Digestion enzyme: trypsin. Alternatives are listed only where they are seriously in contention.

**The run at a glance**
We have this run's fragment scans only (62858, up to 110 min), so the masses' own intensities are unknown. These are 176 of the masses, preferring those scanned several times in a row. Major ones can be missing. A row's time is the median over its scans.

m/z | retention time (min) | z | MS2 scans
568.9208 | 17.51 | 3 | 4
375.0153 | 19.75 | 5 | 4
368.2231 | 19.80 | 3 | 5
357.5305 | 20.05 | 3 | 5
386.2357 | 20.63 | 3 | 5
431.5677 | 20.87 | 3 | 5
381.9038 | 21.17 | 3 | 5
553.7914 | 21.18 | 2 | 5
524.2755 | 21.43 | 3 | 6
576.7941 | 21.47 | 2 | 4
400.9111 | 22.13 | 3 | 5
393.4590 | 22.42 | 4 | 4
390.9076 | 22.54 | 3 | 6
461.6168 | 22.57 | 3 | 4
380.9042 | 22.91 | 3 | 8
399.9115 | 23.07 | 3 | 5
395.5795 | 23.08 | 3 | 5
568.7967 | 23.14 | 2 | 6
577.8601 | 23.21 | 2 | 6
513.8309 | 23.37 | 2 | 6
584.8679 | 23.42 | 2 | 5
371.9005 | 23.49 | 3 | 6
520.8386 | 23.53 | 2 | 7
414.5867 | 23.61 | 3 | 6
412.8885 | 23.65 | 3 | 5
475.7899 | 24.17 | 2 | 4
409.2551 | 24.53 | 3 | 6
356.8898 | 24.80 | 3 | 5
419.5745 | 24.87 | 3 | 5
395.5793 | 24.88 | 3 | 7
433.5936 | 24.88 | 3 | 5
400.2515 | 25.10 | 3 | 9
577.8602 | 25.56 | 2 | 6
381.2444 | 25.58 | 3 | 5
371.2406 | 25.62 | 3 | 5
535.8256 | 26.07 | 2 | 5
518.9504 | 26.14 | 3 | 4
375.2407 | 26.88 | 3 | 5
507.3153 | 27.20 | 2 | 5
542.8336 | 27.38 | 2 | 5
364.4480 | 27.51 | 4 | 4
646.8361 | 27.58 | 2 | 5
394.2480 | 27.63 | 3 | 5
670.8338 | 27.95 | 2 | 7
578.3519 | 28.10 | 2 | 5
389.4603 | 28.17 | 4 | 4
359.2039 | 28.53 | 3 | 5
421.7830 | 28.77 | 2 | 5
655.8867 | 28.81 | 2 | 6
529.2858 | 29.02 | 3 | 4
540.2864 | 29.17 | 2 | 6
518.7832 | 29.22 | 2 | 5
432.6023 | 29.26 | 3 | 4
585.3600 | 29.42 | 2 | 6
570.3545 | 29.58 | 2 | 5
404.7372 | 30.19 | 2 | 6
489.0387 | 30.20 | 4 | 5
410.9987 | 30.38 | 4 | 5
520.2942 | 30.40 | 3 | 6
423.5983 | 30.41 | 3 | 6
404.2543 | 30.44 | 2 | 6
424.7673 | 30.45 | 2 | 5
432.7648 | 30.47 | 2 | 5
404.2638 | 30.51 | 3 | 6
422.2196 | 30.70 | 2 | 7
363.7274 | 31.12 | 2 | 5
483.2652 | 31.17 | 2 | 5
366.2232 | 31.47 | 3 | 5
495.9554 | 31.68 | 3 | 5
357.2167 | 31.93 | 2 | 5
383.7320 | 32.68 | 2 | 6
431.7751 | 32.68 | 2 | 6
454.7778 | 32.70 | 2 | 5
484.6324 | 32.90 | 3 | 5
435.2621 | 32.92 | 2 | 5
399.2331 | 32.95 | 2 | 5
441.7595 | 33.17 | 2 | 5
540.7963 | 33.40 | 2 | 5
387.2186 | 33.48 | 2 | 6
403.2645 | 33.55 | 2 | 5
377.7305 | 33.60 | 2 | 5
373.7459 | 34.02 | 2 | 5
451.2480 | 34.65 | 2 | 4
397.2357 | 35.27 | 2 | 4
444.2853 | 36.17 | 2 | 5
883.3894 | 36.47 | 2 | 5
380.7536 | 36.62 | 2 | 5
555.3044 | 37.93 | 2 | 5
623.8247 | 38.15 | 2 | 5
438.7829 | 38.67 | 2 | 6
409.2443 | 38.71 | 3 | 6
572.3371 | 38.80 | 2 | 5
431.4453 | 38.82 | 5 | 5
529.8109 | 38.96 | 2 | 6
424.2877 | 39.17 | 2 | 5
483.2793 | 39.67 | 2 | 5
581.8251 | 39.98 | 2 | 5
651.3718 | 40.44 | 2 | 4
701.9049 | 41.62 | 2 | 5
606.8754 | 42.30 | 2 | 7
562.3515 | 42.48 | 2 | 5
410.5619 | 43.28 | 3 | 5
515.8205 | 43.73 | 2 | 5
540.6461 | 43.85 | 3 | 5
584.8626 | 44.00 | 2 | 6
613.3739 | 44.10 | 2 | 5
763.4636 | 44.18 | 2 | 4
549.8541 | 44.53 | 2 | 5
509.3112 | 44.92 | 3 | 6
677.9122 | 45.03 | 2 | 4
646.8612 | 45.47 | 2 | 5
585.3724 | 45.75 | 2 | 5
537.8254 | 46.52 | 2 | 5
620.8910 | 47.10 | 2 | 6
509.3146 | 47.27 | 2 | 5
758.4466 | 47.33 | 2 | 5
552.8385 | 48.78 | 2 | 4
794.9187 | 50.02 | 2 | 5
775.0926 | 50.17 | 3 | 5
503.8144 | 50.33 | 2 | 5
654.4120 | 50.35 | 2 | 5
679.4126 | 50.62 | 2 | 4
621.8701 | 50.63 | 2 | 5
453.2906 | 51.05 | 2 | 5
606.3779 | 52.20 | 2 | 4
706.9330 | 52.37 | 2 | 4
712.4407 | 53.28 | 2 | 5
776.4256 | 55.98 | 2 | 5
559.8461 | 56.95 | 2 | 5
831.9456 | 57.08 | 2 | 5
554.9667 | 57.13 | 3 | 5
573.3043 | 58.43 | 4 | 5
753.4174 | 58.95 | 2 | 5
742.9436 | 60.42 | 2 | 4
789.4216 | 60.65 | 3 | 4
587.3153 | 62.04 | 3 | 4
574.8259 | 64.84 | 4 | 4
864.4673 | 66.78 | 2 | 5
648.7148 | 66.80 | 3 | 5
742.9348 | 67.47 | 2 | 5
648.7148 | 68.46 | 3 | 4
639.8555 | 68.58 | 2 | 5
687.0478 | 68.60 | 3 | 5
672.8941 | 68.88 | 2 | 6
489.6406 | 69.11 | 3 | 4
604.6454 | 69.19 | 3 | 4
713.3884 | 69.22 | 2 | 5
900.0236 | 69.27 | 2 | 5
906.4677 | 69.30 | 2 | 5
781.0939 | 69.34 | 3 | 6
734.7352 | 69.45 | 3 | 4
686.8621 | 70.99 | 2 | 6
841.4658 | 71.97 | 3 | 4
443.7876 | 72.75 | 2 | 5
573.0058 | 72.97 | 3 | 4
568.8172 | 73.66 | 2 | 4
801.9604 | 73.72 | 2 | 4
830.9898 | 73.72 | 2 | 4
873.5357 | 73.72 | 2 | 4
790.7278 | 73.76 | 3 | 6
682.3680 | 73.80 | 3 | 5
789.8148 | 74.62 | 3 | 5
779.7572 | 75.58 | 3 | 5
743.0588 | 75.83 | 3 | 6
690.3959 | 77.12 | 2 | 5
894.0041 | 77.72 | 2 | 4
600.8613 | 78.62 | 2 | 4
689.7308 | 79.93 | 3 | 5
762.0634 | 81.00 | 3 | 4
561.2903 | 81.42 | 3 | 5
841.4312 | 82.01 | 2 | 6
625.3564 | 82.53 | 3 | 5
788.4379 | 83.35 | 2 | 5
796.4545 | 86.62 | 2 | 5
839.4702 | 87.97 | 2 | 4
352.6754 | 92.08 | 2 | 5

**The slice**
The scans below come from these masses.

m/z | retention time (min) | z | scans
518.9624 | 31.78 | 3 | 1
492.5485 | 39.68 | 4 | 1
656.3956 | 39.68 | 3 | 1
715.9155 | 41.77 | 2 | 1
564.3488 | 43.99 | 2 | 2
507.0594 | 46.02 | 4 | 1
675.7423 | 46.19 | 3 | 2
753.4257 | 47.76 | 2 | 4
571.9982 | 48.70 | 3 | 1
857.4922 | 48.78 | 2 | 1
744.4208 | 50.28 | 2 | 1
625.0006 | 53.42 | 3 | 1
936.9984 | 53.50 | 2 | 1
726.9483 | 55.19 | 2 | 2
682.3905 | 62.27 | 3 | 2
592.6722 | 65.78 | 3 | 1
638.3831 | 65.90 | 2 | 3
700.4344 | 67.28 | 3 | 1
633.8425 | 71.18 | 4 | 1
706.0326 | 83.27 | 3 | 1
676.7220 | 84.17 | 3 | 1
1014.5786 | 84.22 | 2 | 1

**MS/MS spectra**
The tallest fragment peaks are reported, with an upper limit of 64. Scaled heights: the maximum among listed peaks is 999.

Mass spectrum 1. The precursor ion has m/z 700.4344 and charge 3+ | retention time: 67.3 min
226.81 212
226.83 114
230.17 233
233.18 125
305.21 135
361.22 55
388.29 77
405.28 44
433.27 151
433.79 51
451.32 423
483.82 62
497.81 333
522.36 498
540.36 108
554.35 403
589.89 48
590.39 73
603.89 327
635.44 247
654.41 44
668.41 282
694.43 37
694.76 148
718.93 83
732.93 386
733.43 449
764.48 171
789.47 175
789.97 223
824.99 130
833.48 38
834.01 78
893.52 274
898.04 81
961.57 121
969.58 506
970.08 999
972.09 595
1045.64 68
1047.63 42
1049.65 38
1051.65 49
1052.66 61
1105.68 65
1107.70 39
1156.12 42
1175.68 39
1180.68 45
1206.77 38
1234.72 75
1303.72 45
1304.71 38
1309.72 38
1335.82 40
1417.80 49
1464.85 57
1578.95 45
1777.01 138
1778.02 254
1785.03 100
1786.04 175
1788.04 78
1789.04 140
Assigned peaks:
ion	m/z
y1 +K[TMTpro]	451.32
y2 +A	522.36
y3 +L	635.44
y4 +E	764.48
y5 +E	893.52
y7 +LV	1105.68
y8 +E	1234.72
y9(2+) +K[TMTpro]	834.01
b1 +[TMTpro]-Q	433.27
b3(2+) +K[TMTpro]E	497.81
b4 +L	1107.70
b4(2+)	554.35
b5 +V	1206.77
b5(2+)	603.89
b6 +E	1335.82
b6(2+)	668.41
b7 +E	1464.85
b7(2+)	732.93
b8(2+) +L	789.47
b9(2+) +A	824.99
a1	405.28
precursor-H2O(3+)	694.43
precursor-NH3(3+)	694.76
tag ion	305.21
b7(2+) iso1	733.43
b8(2+) iso1	789.97
Plausible peptides:
#1 [TMTpro]-QK[TMTpro]ELVEELAK[TMTpro] 99%

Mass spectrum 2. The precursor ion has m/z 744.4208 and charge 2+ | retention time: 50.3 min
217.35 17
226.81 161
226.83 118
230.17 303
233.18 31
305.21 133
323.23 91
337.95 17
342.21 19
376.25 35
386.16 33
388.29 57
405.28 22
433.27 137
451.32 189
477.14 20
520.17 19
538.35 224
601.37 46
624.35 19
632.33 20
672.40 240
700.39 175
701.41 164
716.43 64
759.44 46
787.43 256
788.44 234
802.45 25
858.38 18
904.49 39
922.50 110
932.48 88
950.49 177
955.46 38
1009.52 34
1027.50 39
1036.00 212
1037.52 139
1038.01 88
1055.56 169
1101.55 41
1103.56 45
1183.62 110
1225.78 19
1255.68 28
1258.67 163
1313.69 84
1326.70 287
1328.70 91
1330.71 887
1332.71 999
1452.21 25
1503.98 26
Assigned peaks:
ion	m/z
y1 +K[TMTpro]	451.32
y2 +S	538.35
y3 +Y	701.41
y4 +S	788.44
y7 +N[Ammonia-loss]GI	1055.56
b1 +[TMTpro]-Q	433.27
b4 +N[Ammonia-loss]GI	700.39
b5 +S	787.43
b6 +Y	950.49
b7 +S	1037.52
b6-H2O	932.48
a1	405.28
a4	672.40
a6	922.50
a7	1009.52
tag ion	305.21
Plausible peptides:
#1 [TMTpro]-QN[Ammonia-loss]GISYSK[TMTpro] 70%
#2 something unlisted 30%

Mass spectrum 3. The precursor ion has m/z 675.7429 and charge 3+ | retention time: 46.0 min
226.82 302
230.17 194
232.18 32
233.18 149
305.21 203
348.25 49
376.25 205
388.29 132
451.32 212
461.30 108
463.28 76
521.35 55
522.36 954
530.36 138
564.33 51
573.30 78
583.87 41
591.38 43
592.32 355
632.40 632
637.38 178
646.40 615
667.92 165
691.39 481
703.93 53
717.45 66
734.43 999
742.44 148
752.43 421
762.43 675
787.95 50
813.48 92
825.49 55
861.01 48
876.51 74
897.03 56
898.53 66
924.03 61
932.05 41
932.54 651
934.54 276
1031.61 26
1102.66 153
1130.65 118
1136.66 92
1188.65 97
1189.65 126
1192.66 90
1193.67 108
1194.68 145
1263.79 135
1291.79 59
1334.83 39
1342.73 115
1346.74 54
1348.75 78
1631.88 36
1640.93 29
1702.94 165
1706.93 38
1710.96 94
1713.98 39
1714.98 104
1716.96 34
Assigned peaks:
ion	m/z
y1 +K[TMTpro]	451.32
y2 +A	522.36
y3 +N[Deamidated]	637.38
y4 +P	734.43
y5(2+) +K[TMTpro]	583.87
y6 +P	1263.79
y6(2+)	632.40
y7 +A	1334.83
y7(2+)	667.92
y8(2+) +V	717.45
y10(2+) +SE	825.49
b1 +[TMTpro]-A	376.25
b2 +S	463.28
b3 +E	592.32
b4 +V	691.39
b5 +A	762.43
b7 +PK[TMTpro]	1291.79
b7(2+)	646.40
b9(2+) +PN[Deamidated]	752.43
b10(2+) +A	787.95
a1	348.25
a3	564.33
internal PK[TMTpro]	530.36
internal PK[TMTpro]PN[Deamidated]	742.44
internal PK[TMTpro]PN[Deamidated]A	813.48
tag ion	305.21
Plausible peptides:
#1 [TMTpro]-ASEVAPK[TMTpro]PN[Deamidated]AK[TMTpro] 99%

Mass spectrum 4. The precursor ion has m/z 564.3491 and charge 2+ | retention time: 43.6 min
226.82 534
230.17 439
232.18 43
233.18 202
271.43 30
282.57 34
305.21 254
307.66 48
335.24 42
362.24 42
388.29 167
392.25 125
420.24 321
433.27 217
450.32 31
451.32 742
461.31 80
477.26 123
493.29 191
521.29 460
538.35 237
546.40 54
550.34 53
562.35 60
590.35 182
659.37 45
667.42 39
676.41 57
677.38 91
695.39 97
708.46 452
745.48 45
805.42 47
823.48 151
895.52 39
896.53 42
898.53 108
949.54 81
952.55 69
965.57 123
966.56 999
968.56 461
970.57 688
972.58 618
Assigned peaks: no assignments
Plausible peptides: unassigned

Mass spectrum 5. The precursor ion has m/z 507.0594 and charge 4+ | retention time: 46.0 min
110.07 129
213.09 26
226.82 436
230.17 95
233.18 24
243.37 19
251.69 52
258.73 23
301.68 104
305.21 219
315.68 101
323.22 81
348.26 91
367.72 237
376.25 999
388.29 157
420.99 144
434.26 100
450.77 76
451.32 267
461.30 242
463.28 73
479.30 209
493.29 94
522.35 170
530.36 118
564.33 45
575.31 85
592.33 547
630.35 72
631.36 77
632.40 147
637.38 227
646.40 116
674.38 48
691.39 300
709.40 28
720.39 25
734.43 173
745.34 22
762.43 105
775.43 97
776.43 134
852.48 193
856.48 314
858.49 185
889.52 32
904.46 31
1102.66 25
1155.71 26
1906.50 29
The same neutral mass as scan 3, in a different charge state and at about the same time. Recurring here: scan 3's b4, b5, b7(2+), y1, y2, y3, y4 and y6(2+).
Assigned peaks:
ion	m/z
y1 +K[TMTpro]	451.32
y2 +A	522.35
y3 +N[Deamidated]	637.38
y4 +P	734.43
y4(2+)	367.72
y6(2+) +PK[TMTpro]	632.40
b1 +[TMTpro]-A	376.25
b2 +S	463.28
b3 +E	592.33
b4 +V	691.39
b5 +A	762.43
b7(2+) +PK[TMTpro]	646.40
a1	348.26
a3	564.33
internal PN[Deamidated]	213.09
internal PK[TMTpro]	530.36
tag ion	305.21
Plausible peptides:
#1 [TMTpro]-ASEVAPK[TMTpro]PN[Deamidated]AK[TMTpro] 99%

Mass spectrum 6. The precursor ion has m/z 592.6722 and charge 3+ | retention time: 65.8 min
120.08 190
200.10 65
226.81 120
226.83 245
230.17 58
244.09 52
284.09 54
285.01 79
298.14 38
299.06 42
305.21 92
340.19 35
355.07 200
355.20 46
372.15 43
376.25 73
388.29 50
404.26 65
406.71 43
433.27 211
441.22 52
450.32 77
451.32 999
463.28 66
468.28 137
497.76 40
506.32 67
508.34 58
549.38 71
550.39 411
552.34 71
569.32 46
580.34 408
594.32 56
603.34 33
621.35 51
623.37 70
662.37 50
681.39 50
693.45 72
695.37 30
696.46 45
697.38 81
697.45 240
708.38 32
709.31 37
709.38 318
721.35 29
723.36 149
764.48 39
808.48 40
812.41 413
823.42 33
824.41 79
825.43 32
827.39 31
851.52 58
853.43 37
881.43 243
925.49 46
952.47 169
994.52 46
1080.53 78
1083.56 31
Assigned peaks:
ion	m/z
y1 +K[TMTpro]	451.32
y3 +LE	693.45
y4 +A	764.48
y5 +S	851.52
b1 +[TMTpro]-Y	468.28
b2 +T	569.32
b3 +Q	697.38
b4 +D	812.41
b5 +I	925.49
b7 +SA	1083.56
b6-H2O	994.52
tag ion	305.21
Plausible peptides:
#1 [TMTpro]-YTQDISALEK[TMTpro] 99%

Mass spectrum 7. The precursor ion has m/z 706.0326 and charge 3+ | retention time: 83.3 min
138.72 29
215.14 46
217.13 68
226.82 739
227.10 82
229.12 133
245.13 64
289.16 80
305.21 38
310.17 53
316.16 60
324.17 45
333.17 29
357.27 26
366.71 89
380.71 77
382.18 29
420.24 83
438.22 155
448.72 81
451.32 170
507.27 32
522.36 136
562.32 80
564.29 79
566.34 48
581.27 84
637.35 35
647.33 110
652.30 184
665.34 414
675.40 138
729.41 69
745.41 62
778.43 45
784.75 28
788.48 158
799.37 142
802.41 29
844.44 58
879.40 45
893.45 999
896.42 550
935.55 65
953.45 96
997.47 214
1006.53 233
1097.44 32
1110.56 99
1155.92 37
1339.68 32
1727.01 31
Assigned peaks:
ion	m/z
y2 +NR	289.16
y4 +YE	581.27
y5 +A	652.30
y6 +F	799.37
y7 +P	896.42
y7(2+)	448.72
y8 +T	997.47
y9 +I	1110.56
b1 +[TMTpro]-D	420.24
b2 +S	507.27
b3 +G	564.29
b4 +T	665.34
b5 +I	778.43
b6 +D	893.45
b7 +I	1006.53
y7-NH3	879.40
b4-H2O	647.33
a4	637.35
internal TI	215.14
internal PF-CO	217.13
internal ID	229.12
internal PF	245.13
internal PFA	316.16
tag ion	305.21
Plausible peptides:
#1 [TMTpro]-DSGTIDIITPFAYENR 99%
Probably mixed in: [TMTpro]-EQIIFPEIDYDK[TMTpro], 3+, precursor 706.72. Ions: y1 451.32, b2 562.32, y2 566.34, b3 675.40, y3 729.41, b4 788.48, y4 844.44, b5 935.55

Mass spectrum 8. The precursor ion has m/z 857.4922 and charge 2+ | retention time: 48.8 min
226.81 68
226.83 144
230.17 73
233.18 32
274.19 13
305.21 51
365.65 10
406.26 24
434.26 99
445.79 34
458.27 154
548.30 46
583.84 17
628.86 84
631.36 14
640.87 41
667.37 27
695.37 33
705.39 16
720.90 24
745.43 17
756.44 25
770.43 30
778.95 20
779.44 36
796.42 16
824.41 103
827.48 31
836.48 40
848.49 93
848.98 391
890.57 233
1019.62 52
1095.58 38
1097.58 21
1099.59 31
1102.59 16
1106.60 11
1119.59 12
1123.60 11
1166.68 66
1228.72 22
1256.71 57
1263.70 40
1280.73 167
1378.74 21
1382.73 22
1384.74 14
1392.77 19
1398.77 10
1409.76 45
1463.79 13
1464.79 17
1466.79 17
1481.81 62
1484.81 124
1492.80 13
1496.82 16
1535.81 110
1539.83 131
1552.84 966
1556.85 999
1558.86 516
Assigned peaks:
ion	m/z
y2 +VR	274.19
y4 +PS	458.27
y5 +K[TMTpro]	890.57
y5(2+)	445.79
y6 +E	1019.62
y7 +F	1166.68
y7(2+)	583.84
y8 +N	1280.73
y8(2+)	640.87
b1 +[TMTpro]-E	434.26
b2 +N	548.30
b3 +F	695.37
b4 +E	824.41
b5 +K[TMTpro]	1256.71
b5(2+)	628.86
b7(2+) +PS	720.90
b8(2+) +V	770.43
y8-NH3	1263.70
a1	406.26
a3	667.37
a4	796.42
a5	1228.72
precursor-H2O(2+)	848.49
precursor-NH3(2+)	848.98
tag ion	305.21
Plausible peptides:
#1 [TMTpro]-ENFEK[TMTpro]PSVR 99%

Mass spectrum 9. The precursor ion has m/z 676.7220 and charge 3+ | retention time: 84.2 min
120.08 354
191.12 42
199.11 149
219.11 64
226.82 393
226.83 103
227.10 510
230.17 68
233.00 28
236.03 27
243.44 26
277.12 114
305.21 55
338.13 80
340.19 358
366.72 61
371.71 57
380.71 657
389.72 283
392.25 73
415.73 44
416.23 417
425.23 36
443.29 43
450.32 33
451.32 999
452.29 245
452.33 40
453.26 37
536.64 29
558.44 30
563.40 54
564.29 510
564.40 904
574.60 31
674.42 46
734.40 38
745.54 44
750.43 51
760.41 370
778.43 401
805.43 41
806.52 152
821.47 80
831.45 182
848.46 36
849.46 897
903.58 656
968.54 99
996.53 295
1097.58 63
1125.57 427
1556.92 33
Assigned peaks:
ion	m/z
y1 +K[TMTpro]	451.32
y2 +L	564.40
y4 +EL	806.52
y5 +P	903.58
y5(2+)	452.29
b1 +[TMTpro]-S	392.25
b3 +GD	564.29
b5 +LT	778.43
b6 +A	849.46
b7 +F	996.53
b8 +E	1125.57
y5-H2O(2+)	443.29
b5-H2O	760.41
b6-H2O	831.45
a5	750.43
a6	821.47
a7	968.54
a8	1097.58
internal AF-CO	191.12
internal EP-CO	199.11
internal AF	219.11
internal EP	227.10
internal FE	277.12
internal PEL	340.19
imm. F	120.08
tag ion	305.21
Plausible peptides:
#1 [TMTpro]-SGDLTAFEPELLK[TMTpro] 99%

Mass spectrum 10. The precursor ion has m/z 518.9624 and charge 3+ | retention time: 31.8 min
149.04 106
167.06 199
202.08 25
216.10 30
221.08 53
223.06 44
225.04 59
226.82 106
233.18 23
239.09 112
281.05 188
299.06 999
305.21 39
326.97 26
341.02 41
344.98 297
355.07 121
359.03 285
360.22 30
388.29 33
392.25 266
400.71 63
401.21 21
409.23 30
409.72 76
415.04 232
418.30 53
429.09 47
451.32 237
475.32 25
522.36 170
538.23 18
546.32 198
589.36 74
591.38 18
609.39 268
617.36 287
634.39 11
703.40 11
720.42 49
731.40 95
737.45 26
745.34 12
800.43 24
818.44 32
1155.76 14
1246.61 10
Assigned peaks:
ion	m/z
y1 +K[TMTpro]	451.32
y2 +A	522.36
y3 +S	609.39
y4 +Q	737.45
b1 +[TMTpro]-S	392.25
b3 +PG	546.32
b4 +A	617.36
b5 +N	731.40
b6 +S	818.44
y3-H2O	591.38
y4-NH3	720.42
y4-H2O(2+)	360.22
b6-H2O	800.43
a4	589.36
a5	703.40
tag ion	305.21
Plausible peptides:
#1 [TMTpro]-SPGANSQSAK[TMTpro] 99%

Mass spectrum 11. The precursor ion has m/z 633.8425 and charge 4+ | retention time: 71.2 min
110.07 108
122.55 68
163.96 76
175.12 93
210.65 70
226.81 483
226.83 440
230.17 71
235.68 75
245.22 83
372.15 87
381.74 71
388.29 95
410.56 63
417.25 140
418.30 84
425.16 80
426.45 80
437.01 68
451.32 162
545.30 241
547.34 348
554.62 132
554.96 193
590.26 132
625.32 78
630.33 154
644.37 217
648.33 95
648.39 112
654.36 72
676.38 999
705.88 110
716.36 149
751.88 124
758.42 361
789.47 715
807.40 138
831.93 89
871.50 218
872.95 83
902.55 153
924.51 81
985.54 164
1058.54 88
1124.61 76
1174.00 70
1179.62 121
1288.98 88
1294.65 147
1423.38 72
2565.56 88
Assigned peaks:
ion	m/z
y1 +R	175.12
y3 +LE	417.25
y4 +Q	545.30
y5 +V	644.37
y6 +N	758.42
y7 +L	871.50
y8 +N	985.54
y10 +GH	1179.62
y11 +D	1294.65
y12(2+) +H	716.36
y13(2+) +A	751.88
b1 +[TMTpro]-L	418.30
b2 +E	547.34
b3 +E	676.38
b4 +I	789.47
b5 +I	902.55
b10(2+)	705.88
b12(3+) +HN	554.62
b14(3+) +LN	630.33
y14-NH3(2+)	807.40
a3	648.39
imm. H	110.07
b12(3+) iso1	554.96
Plausible peptides:
#1 [TMTpro]-LEEIIQAHDGHNLNVQLER 99%

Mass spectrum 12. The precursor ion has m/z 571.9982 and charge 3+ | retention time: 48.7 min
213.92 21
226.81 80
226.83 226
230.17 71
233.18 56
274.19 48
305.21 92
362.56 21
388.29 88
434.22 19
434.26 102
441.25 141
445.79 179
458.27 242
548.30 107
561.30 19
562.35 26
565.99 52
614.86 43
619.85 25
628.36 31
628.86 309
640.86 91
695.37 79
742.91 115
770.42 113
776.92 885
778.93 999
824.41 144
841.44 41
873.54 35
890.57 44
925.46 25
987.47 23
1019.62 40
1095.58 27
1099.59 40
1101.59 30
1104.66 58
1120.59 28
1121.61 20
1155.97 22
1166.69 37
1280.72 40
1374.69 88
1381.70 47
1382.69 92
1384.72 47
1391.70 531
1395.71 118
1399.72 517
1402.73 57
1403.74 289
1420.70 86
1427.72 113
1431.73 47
The same neutral mass as scan 8, in a different charge state and at about the same time. Recurring here: scan 8's y2, y4, y5, y5(2+), y6, y7, y8 and y8(2+).
Assigned peaks:
ion	m/z
y2 +VR	274.19
y4 +PS	458.27
y5 +K[TMTpro]	890.57
y5(2+)	445.79
y6 +E	1019.62
y7 +F	1166.69
y8 +N	1280.72
y8(2+)	640.86
b1 +[TMTpro]-E	434.26
b2 +N	548.30
b3 +F	695.37
b4 +E	824.41
b5(2+) +K[TMTpro]	628.86
y4-NH3	441.25
y5-NH3	873.54
b5-H2O(2+)	619.85
precursor-H2O(3+)	565.99
tag ion	305.21
Plausible peptides:
#1 [TMTpro]-ENFEK[TMTpro]PSVR 99%

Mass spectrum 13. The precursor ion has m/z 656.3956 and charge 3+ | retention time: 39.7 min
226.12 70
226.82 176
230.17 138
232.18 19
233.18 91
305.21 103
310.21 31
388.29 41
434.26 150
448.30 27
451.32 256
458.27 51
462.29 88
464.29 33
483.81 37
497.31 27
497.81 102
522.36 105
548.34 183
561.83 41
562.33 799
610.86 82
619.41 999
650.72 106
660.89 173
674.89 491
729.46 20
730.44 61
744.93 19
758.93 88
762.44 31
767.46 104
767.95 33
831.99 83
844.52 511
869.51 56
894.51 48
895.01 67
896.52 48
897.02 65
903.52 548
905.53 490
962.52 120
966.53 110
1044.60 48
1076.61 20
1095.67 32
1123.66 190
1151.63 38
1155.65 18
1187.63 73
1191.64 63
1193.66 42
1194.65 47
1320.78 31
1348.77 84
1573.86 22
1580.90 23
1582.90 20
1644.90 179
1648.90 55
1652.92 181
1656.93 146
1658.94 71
Assigned peaks:
ion	m/z
y1 +K[TMTpro]	451.32
y2 +A	522.36
y3 +P	619.41
y3(2+)	310.21
y5 +PQ	844.52
y7 +AE	1044.60
y9(2+) +GK[TMTpro]	767.46
b1 +[TMTpro]-E	434.26
b3(2+) +GK[TMTpro]	462.29
b4(2+) +A	497.81
b5 +E	1123.66
b5(2+)	562.33
b6(2+) +P	610.86
b7 +Q	1348.77
b7(2+)	674.89
b9(2+) +PA	758.93
y4-H2O	729.46
y4-NH3	730.44
a5	1095.67
a7	1320.78
precursor-NH3(3+)	650.72
internal PQ	226.12
tag ion	305.21
Plausible peptides:
#1 [TMTpro]-EGK[TMTpro]AEPQPAK[TMTpro] 99%

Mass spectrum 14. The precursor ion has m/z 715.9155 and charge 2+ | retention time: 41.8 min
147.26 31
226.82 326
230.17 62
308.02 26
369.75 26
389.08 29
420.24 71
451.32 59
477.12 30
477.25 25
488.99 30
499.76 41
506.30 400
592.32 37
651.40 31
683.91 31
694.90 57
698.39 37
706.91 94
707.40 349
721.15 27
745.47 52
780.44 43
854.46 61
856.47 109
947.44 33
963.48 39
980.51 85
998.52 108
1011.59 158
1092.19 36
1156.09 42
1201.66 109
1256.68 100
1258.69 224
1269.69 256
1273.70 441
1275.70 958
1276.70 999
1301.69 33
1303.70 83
Assigned peaks:
ion	m/z
y1 +K[TMTpro]	451.32
y3 +AE	651.40
y6 +GFR	1011.59
y6(2+)	506.30
b1 +[TMTpro]-D	420.24
b4 +GFR	780.44
b6 +AE	980.51
b6-NH3	963.48
precursor-H2O(2+)	706.91
precursor-NH3(2+)	707.40
Plausible peptides:
#1 [TMTpro]-DGFRAEK[TMTpro] 35%
#2 something unlisted 65%

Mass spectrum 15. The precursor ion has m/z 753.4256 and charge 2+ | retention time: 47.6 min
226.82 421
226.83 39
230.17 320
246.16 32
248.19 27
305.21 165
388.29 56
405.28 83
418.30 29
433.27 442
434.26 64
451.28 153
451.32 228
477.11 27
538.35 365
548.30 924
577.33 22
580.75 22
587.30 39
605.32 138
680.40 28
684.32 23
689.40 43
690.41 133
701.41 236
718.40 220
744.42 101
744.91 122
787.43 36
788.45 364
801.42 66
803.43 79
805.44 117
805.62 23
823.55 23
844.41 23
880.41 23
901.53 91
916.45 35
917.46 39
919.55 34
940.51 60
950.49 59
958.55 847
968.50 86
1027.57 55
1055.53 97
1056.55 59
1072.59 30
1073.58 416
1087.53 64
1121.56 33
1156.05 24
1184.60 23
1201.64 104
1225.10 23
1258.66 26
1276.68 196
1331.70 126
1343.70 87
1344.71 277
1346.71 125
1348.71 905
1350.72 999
Assigned peaks:
ion	m/z
y1 +K[TMTpro]	451.32
y2 +S	538.35
y3 +Y	701.41
y4 +S	788.45
y5 +I	901.53
y6 +G	958.55
y7 +N[Deamidated]	1073.58
b1 +[TMTpro]-Q	433.27
b2 +N[Deamidated]	548.30
b3 +G	605.32
b4 +I	718.40
b5 +S	805.44
b6 +Y	968.50
b7 +S	1055.53
y7-NH3	1056.55
b5-H2O	787.43
b6-H2O	950.49
a1	405.28
a3	577.33
a4	690.41
precursor-H2O(2+)	744.42
precursor-NH3(2+)	744.91
tag ion	305.21
Plausible peptides:
#1 [TMTpro]-QN[Deamidated]GISYSK[TMTpro] 99%

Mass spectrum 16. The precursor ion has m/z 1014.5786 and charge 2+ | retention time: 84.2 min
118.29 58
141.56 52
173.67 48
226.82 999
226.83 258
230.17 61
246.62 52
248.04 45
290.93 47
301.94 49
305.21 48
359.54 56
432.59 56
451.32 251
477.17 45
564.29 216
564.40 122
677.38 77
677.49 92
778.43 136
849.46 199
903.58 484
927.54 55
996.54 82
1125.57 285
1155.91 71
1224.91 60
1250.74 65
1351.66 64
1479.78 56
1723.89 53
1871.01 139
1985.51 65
Same neutral mass as scan 9, at another charge and at about the same time. Recurring here: that scan's b3, b5, b6, b7, b8, y1, y2 and y5.
Assigned peaks:
ion	m/z
y1 +K[TMTpro]	451.32
y2 +L	564.40
y3 +L	677.49
y5 +PE	903.58
y8 +AFE	1250.74
b3 +[TMTpro]-SGD	564.29
b4 +L	677.38
b5 +T	778.43
b6 +A	849.46
b7 +F	996.54
b8 +E	1125.57
b10 +PE	1351.66
tag ion	305.21
Plausible peptides:
#1 [TMTpro]-SGDLTAFEPELLK[TMTpro] 99%

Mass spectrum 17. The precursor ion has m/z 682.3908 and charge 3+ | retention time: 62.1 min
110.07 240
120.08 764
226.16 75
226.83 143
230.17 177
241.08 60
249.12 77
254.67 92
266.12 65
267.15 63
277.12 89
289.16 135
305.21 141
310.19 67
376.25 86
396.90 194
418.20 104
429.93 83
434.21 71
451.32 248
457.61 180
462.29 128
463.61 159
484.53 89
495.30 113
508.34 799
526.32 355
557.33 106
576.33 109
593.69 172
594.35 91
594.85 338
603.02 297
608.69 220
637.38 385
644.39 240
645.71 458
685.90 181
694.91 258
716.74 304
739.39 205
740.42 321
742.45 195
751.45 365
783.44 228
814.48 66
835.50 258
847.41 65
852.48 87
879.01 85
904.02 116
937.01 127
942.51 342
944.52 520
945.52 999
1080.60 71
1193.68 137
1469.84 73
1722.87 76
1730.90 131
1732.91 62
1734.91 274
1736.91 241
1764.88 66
Assigned peaks:
ion	m/z
y3 +GGR	289.16
y4 +E	418.20
y7 +TK[TMTpro]E	1080.60
y8 +L	1193.68
y10 +YI	1469.84
b1 +[TMTpro]-A	376.25
b3 +EA	576.33
b4 +Y	739.39
b5 +I	852.48
b9(2+)	814.48
b10(2+) +E	879.01
tag ion	305.21
Plausible peptides:
#1 [TMTpro]-AEAYILTK[TMTpro]EEGGR 90%

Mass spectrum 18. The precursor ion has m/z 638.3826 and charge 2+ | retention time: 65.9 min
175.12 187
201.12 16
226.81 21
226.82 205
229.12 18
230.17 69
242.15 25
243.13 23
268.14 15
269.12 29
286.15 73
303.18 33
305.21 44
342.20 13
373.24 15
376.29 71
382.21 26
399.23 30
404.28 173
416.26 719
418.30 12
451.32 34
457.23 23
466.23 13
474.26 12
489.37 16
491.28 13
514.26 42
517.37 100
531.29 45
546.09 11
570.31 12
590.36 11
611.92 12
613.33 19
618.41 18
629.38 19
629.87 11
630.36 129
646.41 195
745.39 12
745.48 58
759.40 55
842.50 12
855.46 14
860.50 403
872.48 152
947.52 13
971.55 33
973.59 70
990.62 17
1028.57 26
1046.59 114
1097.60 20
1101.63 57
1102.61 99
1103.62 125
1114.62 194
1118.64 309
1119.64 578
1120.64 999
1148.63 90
Assigned peaks:
ion	m/z
y1 +R	175.12
y2 +Q	303.18
y3 +L	416.26
y4 +D	531.29
y5 +V	630.36
y6 +E	759.40
y7 +L	872.48
b1 +[TMTpro]-V	404.28
b2 +L	517.37
b3 +E	646.41
b4 +V	745.48
b5 +D	860.50
b6 +L	973.59
y2-NH3	286.15
y3-NH3	399.23
y4-NH3	514.26
y5-NH3	613.33
y7-NH3	855.46
b5-H2O	842.50
a1	376.29
a2	489.37
a3	618.41
precursor-H2O(2+)	629.38
precursor-NH3(2+)	629.87
internal EV-CO	201.12
internal EV	229.12
internal LQ	242.15
internal LE	243.13
internal LEV	342.20
internal LEVD	457.23
tag ion	305.21
Plausible peptides:
#1 [TMTpro]-VLEVDLQR 99%

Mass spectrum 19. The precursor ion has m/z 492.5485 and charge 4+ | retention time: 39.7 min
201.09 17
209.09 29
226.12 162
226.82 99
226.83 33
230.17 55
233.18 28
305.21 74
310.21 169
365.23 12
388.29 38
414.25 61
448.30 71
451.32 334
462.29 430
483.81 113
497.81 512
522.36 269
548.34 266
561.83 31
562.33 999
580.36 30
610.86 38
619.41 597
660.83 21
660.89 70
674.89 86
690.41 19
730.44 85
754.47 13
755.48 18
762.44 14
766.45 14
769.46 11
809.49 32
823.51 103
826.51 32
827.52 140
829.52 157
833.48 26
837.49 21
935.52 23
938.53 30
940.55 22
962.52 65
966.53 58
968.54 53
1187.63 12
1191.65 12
Same neutral mass as scan 13, in a different charge state and at about the same time. Shared peaks include scan 13's b4(2+), b5(2+), b6(2+), b7(2+), y1, y2, y3 and y3(2+).
Assigned peaks:
ion	m/z
y1 +K[TMTpro]	451.32
y2 +A	522.36
y3 +P	619.41
y3(2+)	310.21
b3(2+) +[TMTpro]-EGK[TMTpro]	462.29
b4(2+) +A	497.81
b5(2+) +E	562.33
b6(2+) +P	610.86
b7(2+) +Q	674.89
y4-NH3	730.44
y5-NH3(2+)	414.25
internal AE	201.09
internal PQ	226.12
internal GK[TMTpro]AE	690.41
tag ion	305.21
Plausible peptides:
#1 [TMTpro]-EGK[TMTpro]AEPQPAK[TMTpro] 99%

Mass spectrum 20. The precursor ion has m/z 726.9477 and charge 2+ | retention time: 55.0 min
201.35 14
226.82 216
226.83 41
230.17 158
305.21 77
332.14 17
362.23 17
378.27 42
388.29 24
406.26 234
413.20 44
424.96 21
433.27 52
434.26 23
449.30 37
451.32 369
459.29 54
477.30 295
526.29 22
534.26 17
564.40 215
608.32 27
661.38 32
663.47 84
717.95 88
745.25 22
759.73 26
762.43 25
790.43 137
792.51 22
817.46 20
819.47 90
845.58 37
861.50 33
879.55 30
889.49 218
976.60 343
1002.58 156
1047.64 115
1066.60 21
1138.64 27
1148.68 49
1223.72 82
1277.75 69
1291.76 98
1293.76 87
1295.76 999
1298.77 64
Assigned peaks:
ion	m/z
y1 +K[TMTpro]	451.32
y2 +L	564.40
y3 +V	663.47
y4 +Q[Deamidated]	792.51
y5 +S	879.55
y6 +P	976.60
y7 +A	1047.64
b1 +[TMTpro]-T	406.26
b2 +A	477.30
b4 +PS	661.38
b5 +Q[Deamidated]	790.43
b6 +V	889.49
b7 +L	1002.58
b2-H2O	459.29
a1	378.27
a2	449.30
a5	762.43
a6	861.50
precursor-H2O(2+)	717.95
internal PSQ[Deamidated]V	413.20
internal PSQ[Deamidated]VL	526.29
tag ion	305.21
Plausible peptides:
#1 [TMTpro]-TAPSQ[Deamidated]VLK[TMTpro] 99%

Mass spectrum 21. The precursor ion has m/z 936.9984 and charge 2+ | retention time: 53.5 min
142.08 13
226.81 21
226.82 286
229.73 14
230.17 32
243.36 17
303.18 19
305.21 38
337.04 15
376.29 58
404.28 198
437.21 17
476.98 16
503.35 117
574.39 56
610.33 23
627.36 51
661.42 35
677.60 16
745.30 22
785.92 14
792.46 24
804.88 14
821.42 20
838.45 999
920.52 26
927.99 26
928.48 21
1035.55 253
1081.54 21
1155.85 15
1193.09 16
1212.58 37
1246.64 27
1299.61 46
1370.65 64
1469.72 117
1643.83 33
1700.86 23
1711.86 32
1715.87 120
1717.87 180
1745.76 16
Assigned peaks:
ion	m/z
y3 +AGR	303.18
y6 +PQV	627.36
y8 +PN	838.45
y10 +QD	1081.54
y11 +M	1212.58
y12 +S	1299.61
y13 +A	1370.65
y14 +V	1469.72
b1 +[TMTpro]-V	404.28
b2 +V	503.35
b3 +A	574.39
b4 +S	661.42
b5 +M	792.46
b6 +Q	920.52
b7 +D	1035.55
b9 +PN	1246.64
y6-NH3	610.33
y8-NH3	821.42
a1	376.29
precursor-H2O(2+)	927.99
precursor-NH3(2+)	928.48
internal PNPQ	437.21
tag ion	305.21
Plausible peptides:
#1 [TMTpro]-VVASMQDPNPQVAGR 99%

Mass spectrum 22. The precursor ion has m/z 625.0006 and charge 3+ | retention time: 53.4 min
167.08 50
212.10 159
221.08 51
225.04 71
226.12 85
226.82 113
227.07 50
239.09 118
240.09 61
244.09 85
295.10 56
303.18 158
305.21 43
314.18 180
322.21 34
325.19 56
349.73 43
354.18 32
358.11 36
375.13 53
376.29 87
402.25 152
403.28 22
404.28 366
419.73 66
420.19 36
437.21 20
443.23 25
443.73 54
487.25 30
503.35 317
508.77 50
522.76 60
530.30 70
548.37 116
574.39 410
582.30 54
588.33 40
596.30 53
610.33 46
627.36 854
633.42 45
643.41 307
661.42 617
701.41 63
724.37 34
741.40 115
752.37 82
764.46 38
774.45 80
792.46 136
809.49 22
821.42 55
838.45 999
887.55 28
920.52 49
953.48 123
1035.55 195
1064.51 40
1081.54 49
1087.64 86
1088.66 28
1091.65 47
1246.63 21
Same neutral mass as scan 21, in a different charge state and at about the same time. Recurring here: that scan's b5, b6, b7, b9, y3, y6, y8 and y10.
Assigned peaks:
ion	m/z
y3 +AGR	303.18
y4 +V	402.25
y5 +Q	530.30
y6 +P	627.36
y6(2+)	314.18
y7 +N	741.40
y8 +P	838.45
y8(2+)	419.73
y9 +D	953.48
y10 +Q	1081.54
b1 +[TMTpro]-V	404.28
b2 +V	503.35
b3 +A	574.39
b4 +S	661.42
b5 +M	792.46
b6 +Q	920.52
b7 +D	1035.55
b9 +PN	1246.63
y6-NH3	610.33
y7-NH3	724.37
y8-NH3	821.42
y10-NH3	1064.51
b4-H2O	643.41
b5-H2O	774.45
a1	376.29
a4	633.42
a5	764.46
internal PN	212.10
internal PQ	226.12
internal QD	244.09
internal PQV	325.19
internal MQD	375.13
internal PNPQ	437.21
tag ion	305.21
Plausible peptides:
#1 [TMTpro]-VVASMQDPNPQVAGR 98%

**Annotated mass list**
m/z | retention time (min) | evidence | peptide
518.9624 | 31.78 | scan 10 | [TMTpro]-SPGANSQSAK[TMTpro]
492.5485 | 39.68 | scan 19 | [TMTpro]-EGK[TMTpro]AEPQPAK[TMTpro]
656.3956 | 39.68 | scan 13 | [TMTpro]-EGK[TMTpro]AEPQPAK[TMTpro]
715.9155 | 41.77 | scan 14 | [TMTpro]-DGFRAEK[TMTpro] (only a guess)
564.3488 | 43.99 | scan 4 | not assigned
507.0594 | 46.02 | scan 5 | [TMTpro]-ASEVAPK[TMTpro]PN[Deamidated]AK[TMTpro]
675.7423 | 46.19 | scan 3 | [TMTpro]-ASEVAPK[TMTpro]PN[Deamidated]AK[TMTpro]
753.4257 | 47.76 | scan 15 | [TMTpro]-QN[Deamidated]GISYSK[TMTpro]
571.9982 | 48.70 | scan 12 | [TMTpro]-ENFEK[TMTpro]PSVR
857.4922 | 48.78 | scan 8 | [TMTpro]-ENFEK[TMTpro]PSVR
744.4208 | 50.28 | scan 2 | [TMTpro]-QN[Ammonia-loss]GISYSK[TMTpro] (uncertain)
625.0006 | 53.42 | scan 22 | [TMTpro]-VVASMQDPNPQVAGR
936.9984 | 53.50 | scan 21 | [TMTpro]-VVASMQDPNPQVAGR
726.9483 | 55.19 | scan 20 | [TMTpro]-TAPSQ[Deamidated]VLK[TMTpro]
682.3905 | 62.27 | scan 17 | [TMTpro]-AEAYILTK[TMTpro]EEGGR
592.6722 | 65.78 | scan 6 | [TMTpro]-YTQDISALEK[TMTpro]
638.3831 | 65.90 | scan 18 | [TMTpro]-VLEVDLQR
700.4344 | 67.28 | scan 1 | [TMTpro]-QK[TMTpro]ELVEELAK[TMTpro]
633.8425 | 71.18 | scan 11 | [TMTpro]-LEEIIQAHDGHNLNVQLER
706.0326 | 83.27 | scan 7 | [TMTpro]-DSGTIDIITPFAYENR
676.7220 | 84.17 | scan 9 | [TMTpro]-SGDLTAFEPELLK[TMTpro]
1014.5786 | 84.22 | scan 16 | [TMTpro]-SGDLTAFEPELLK[TMTpro]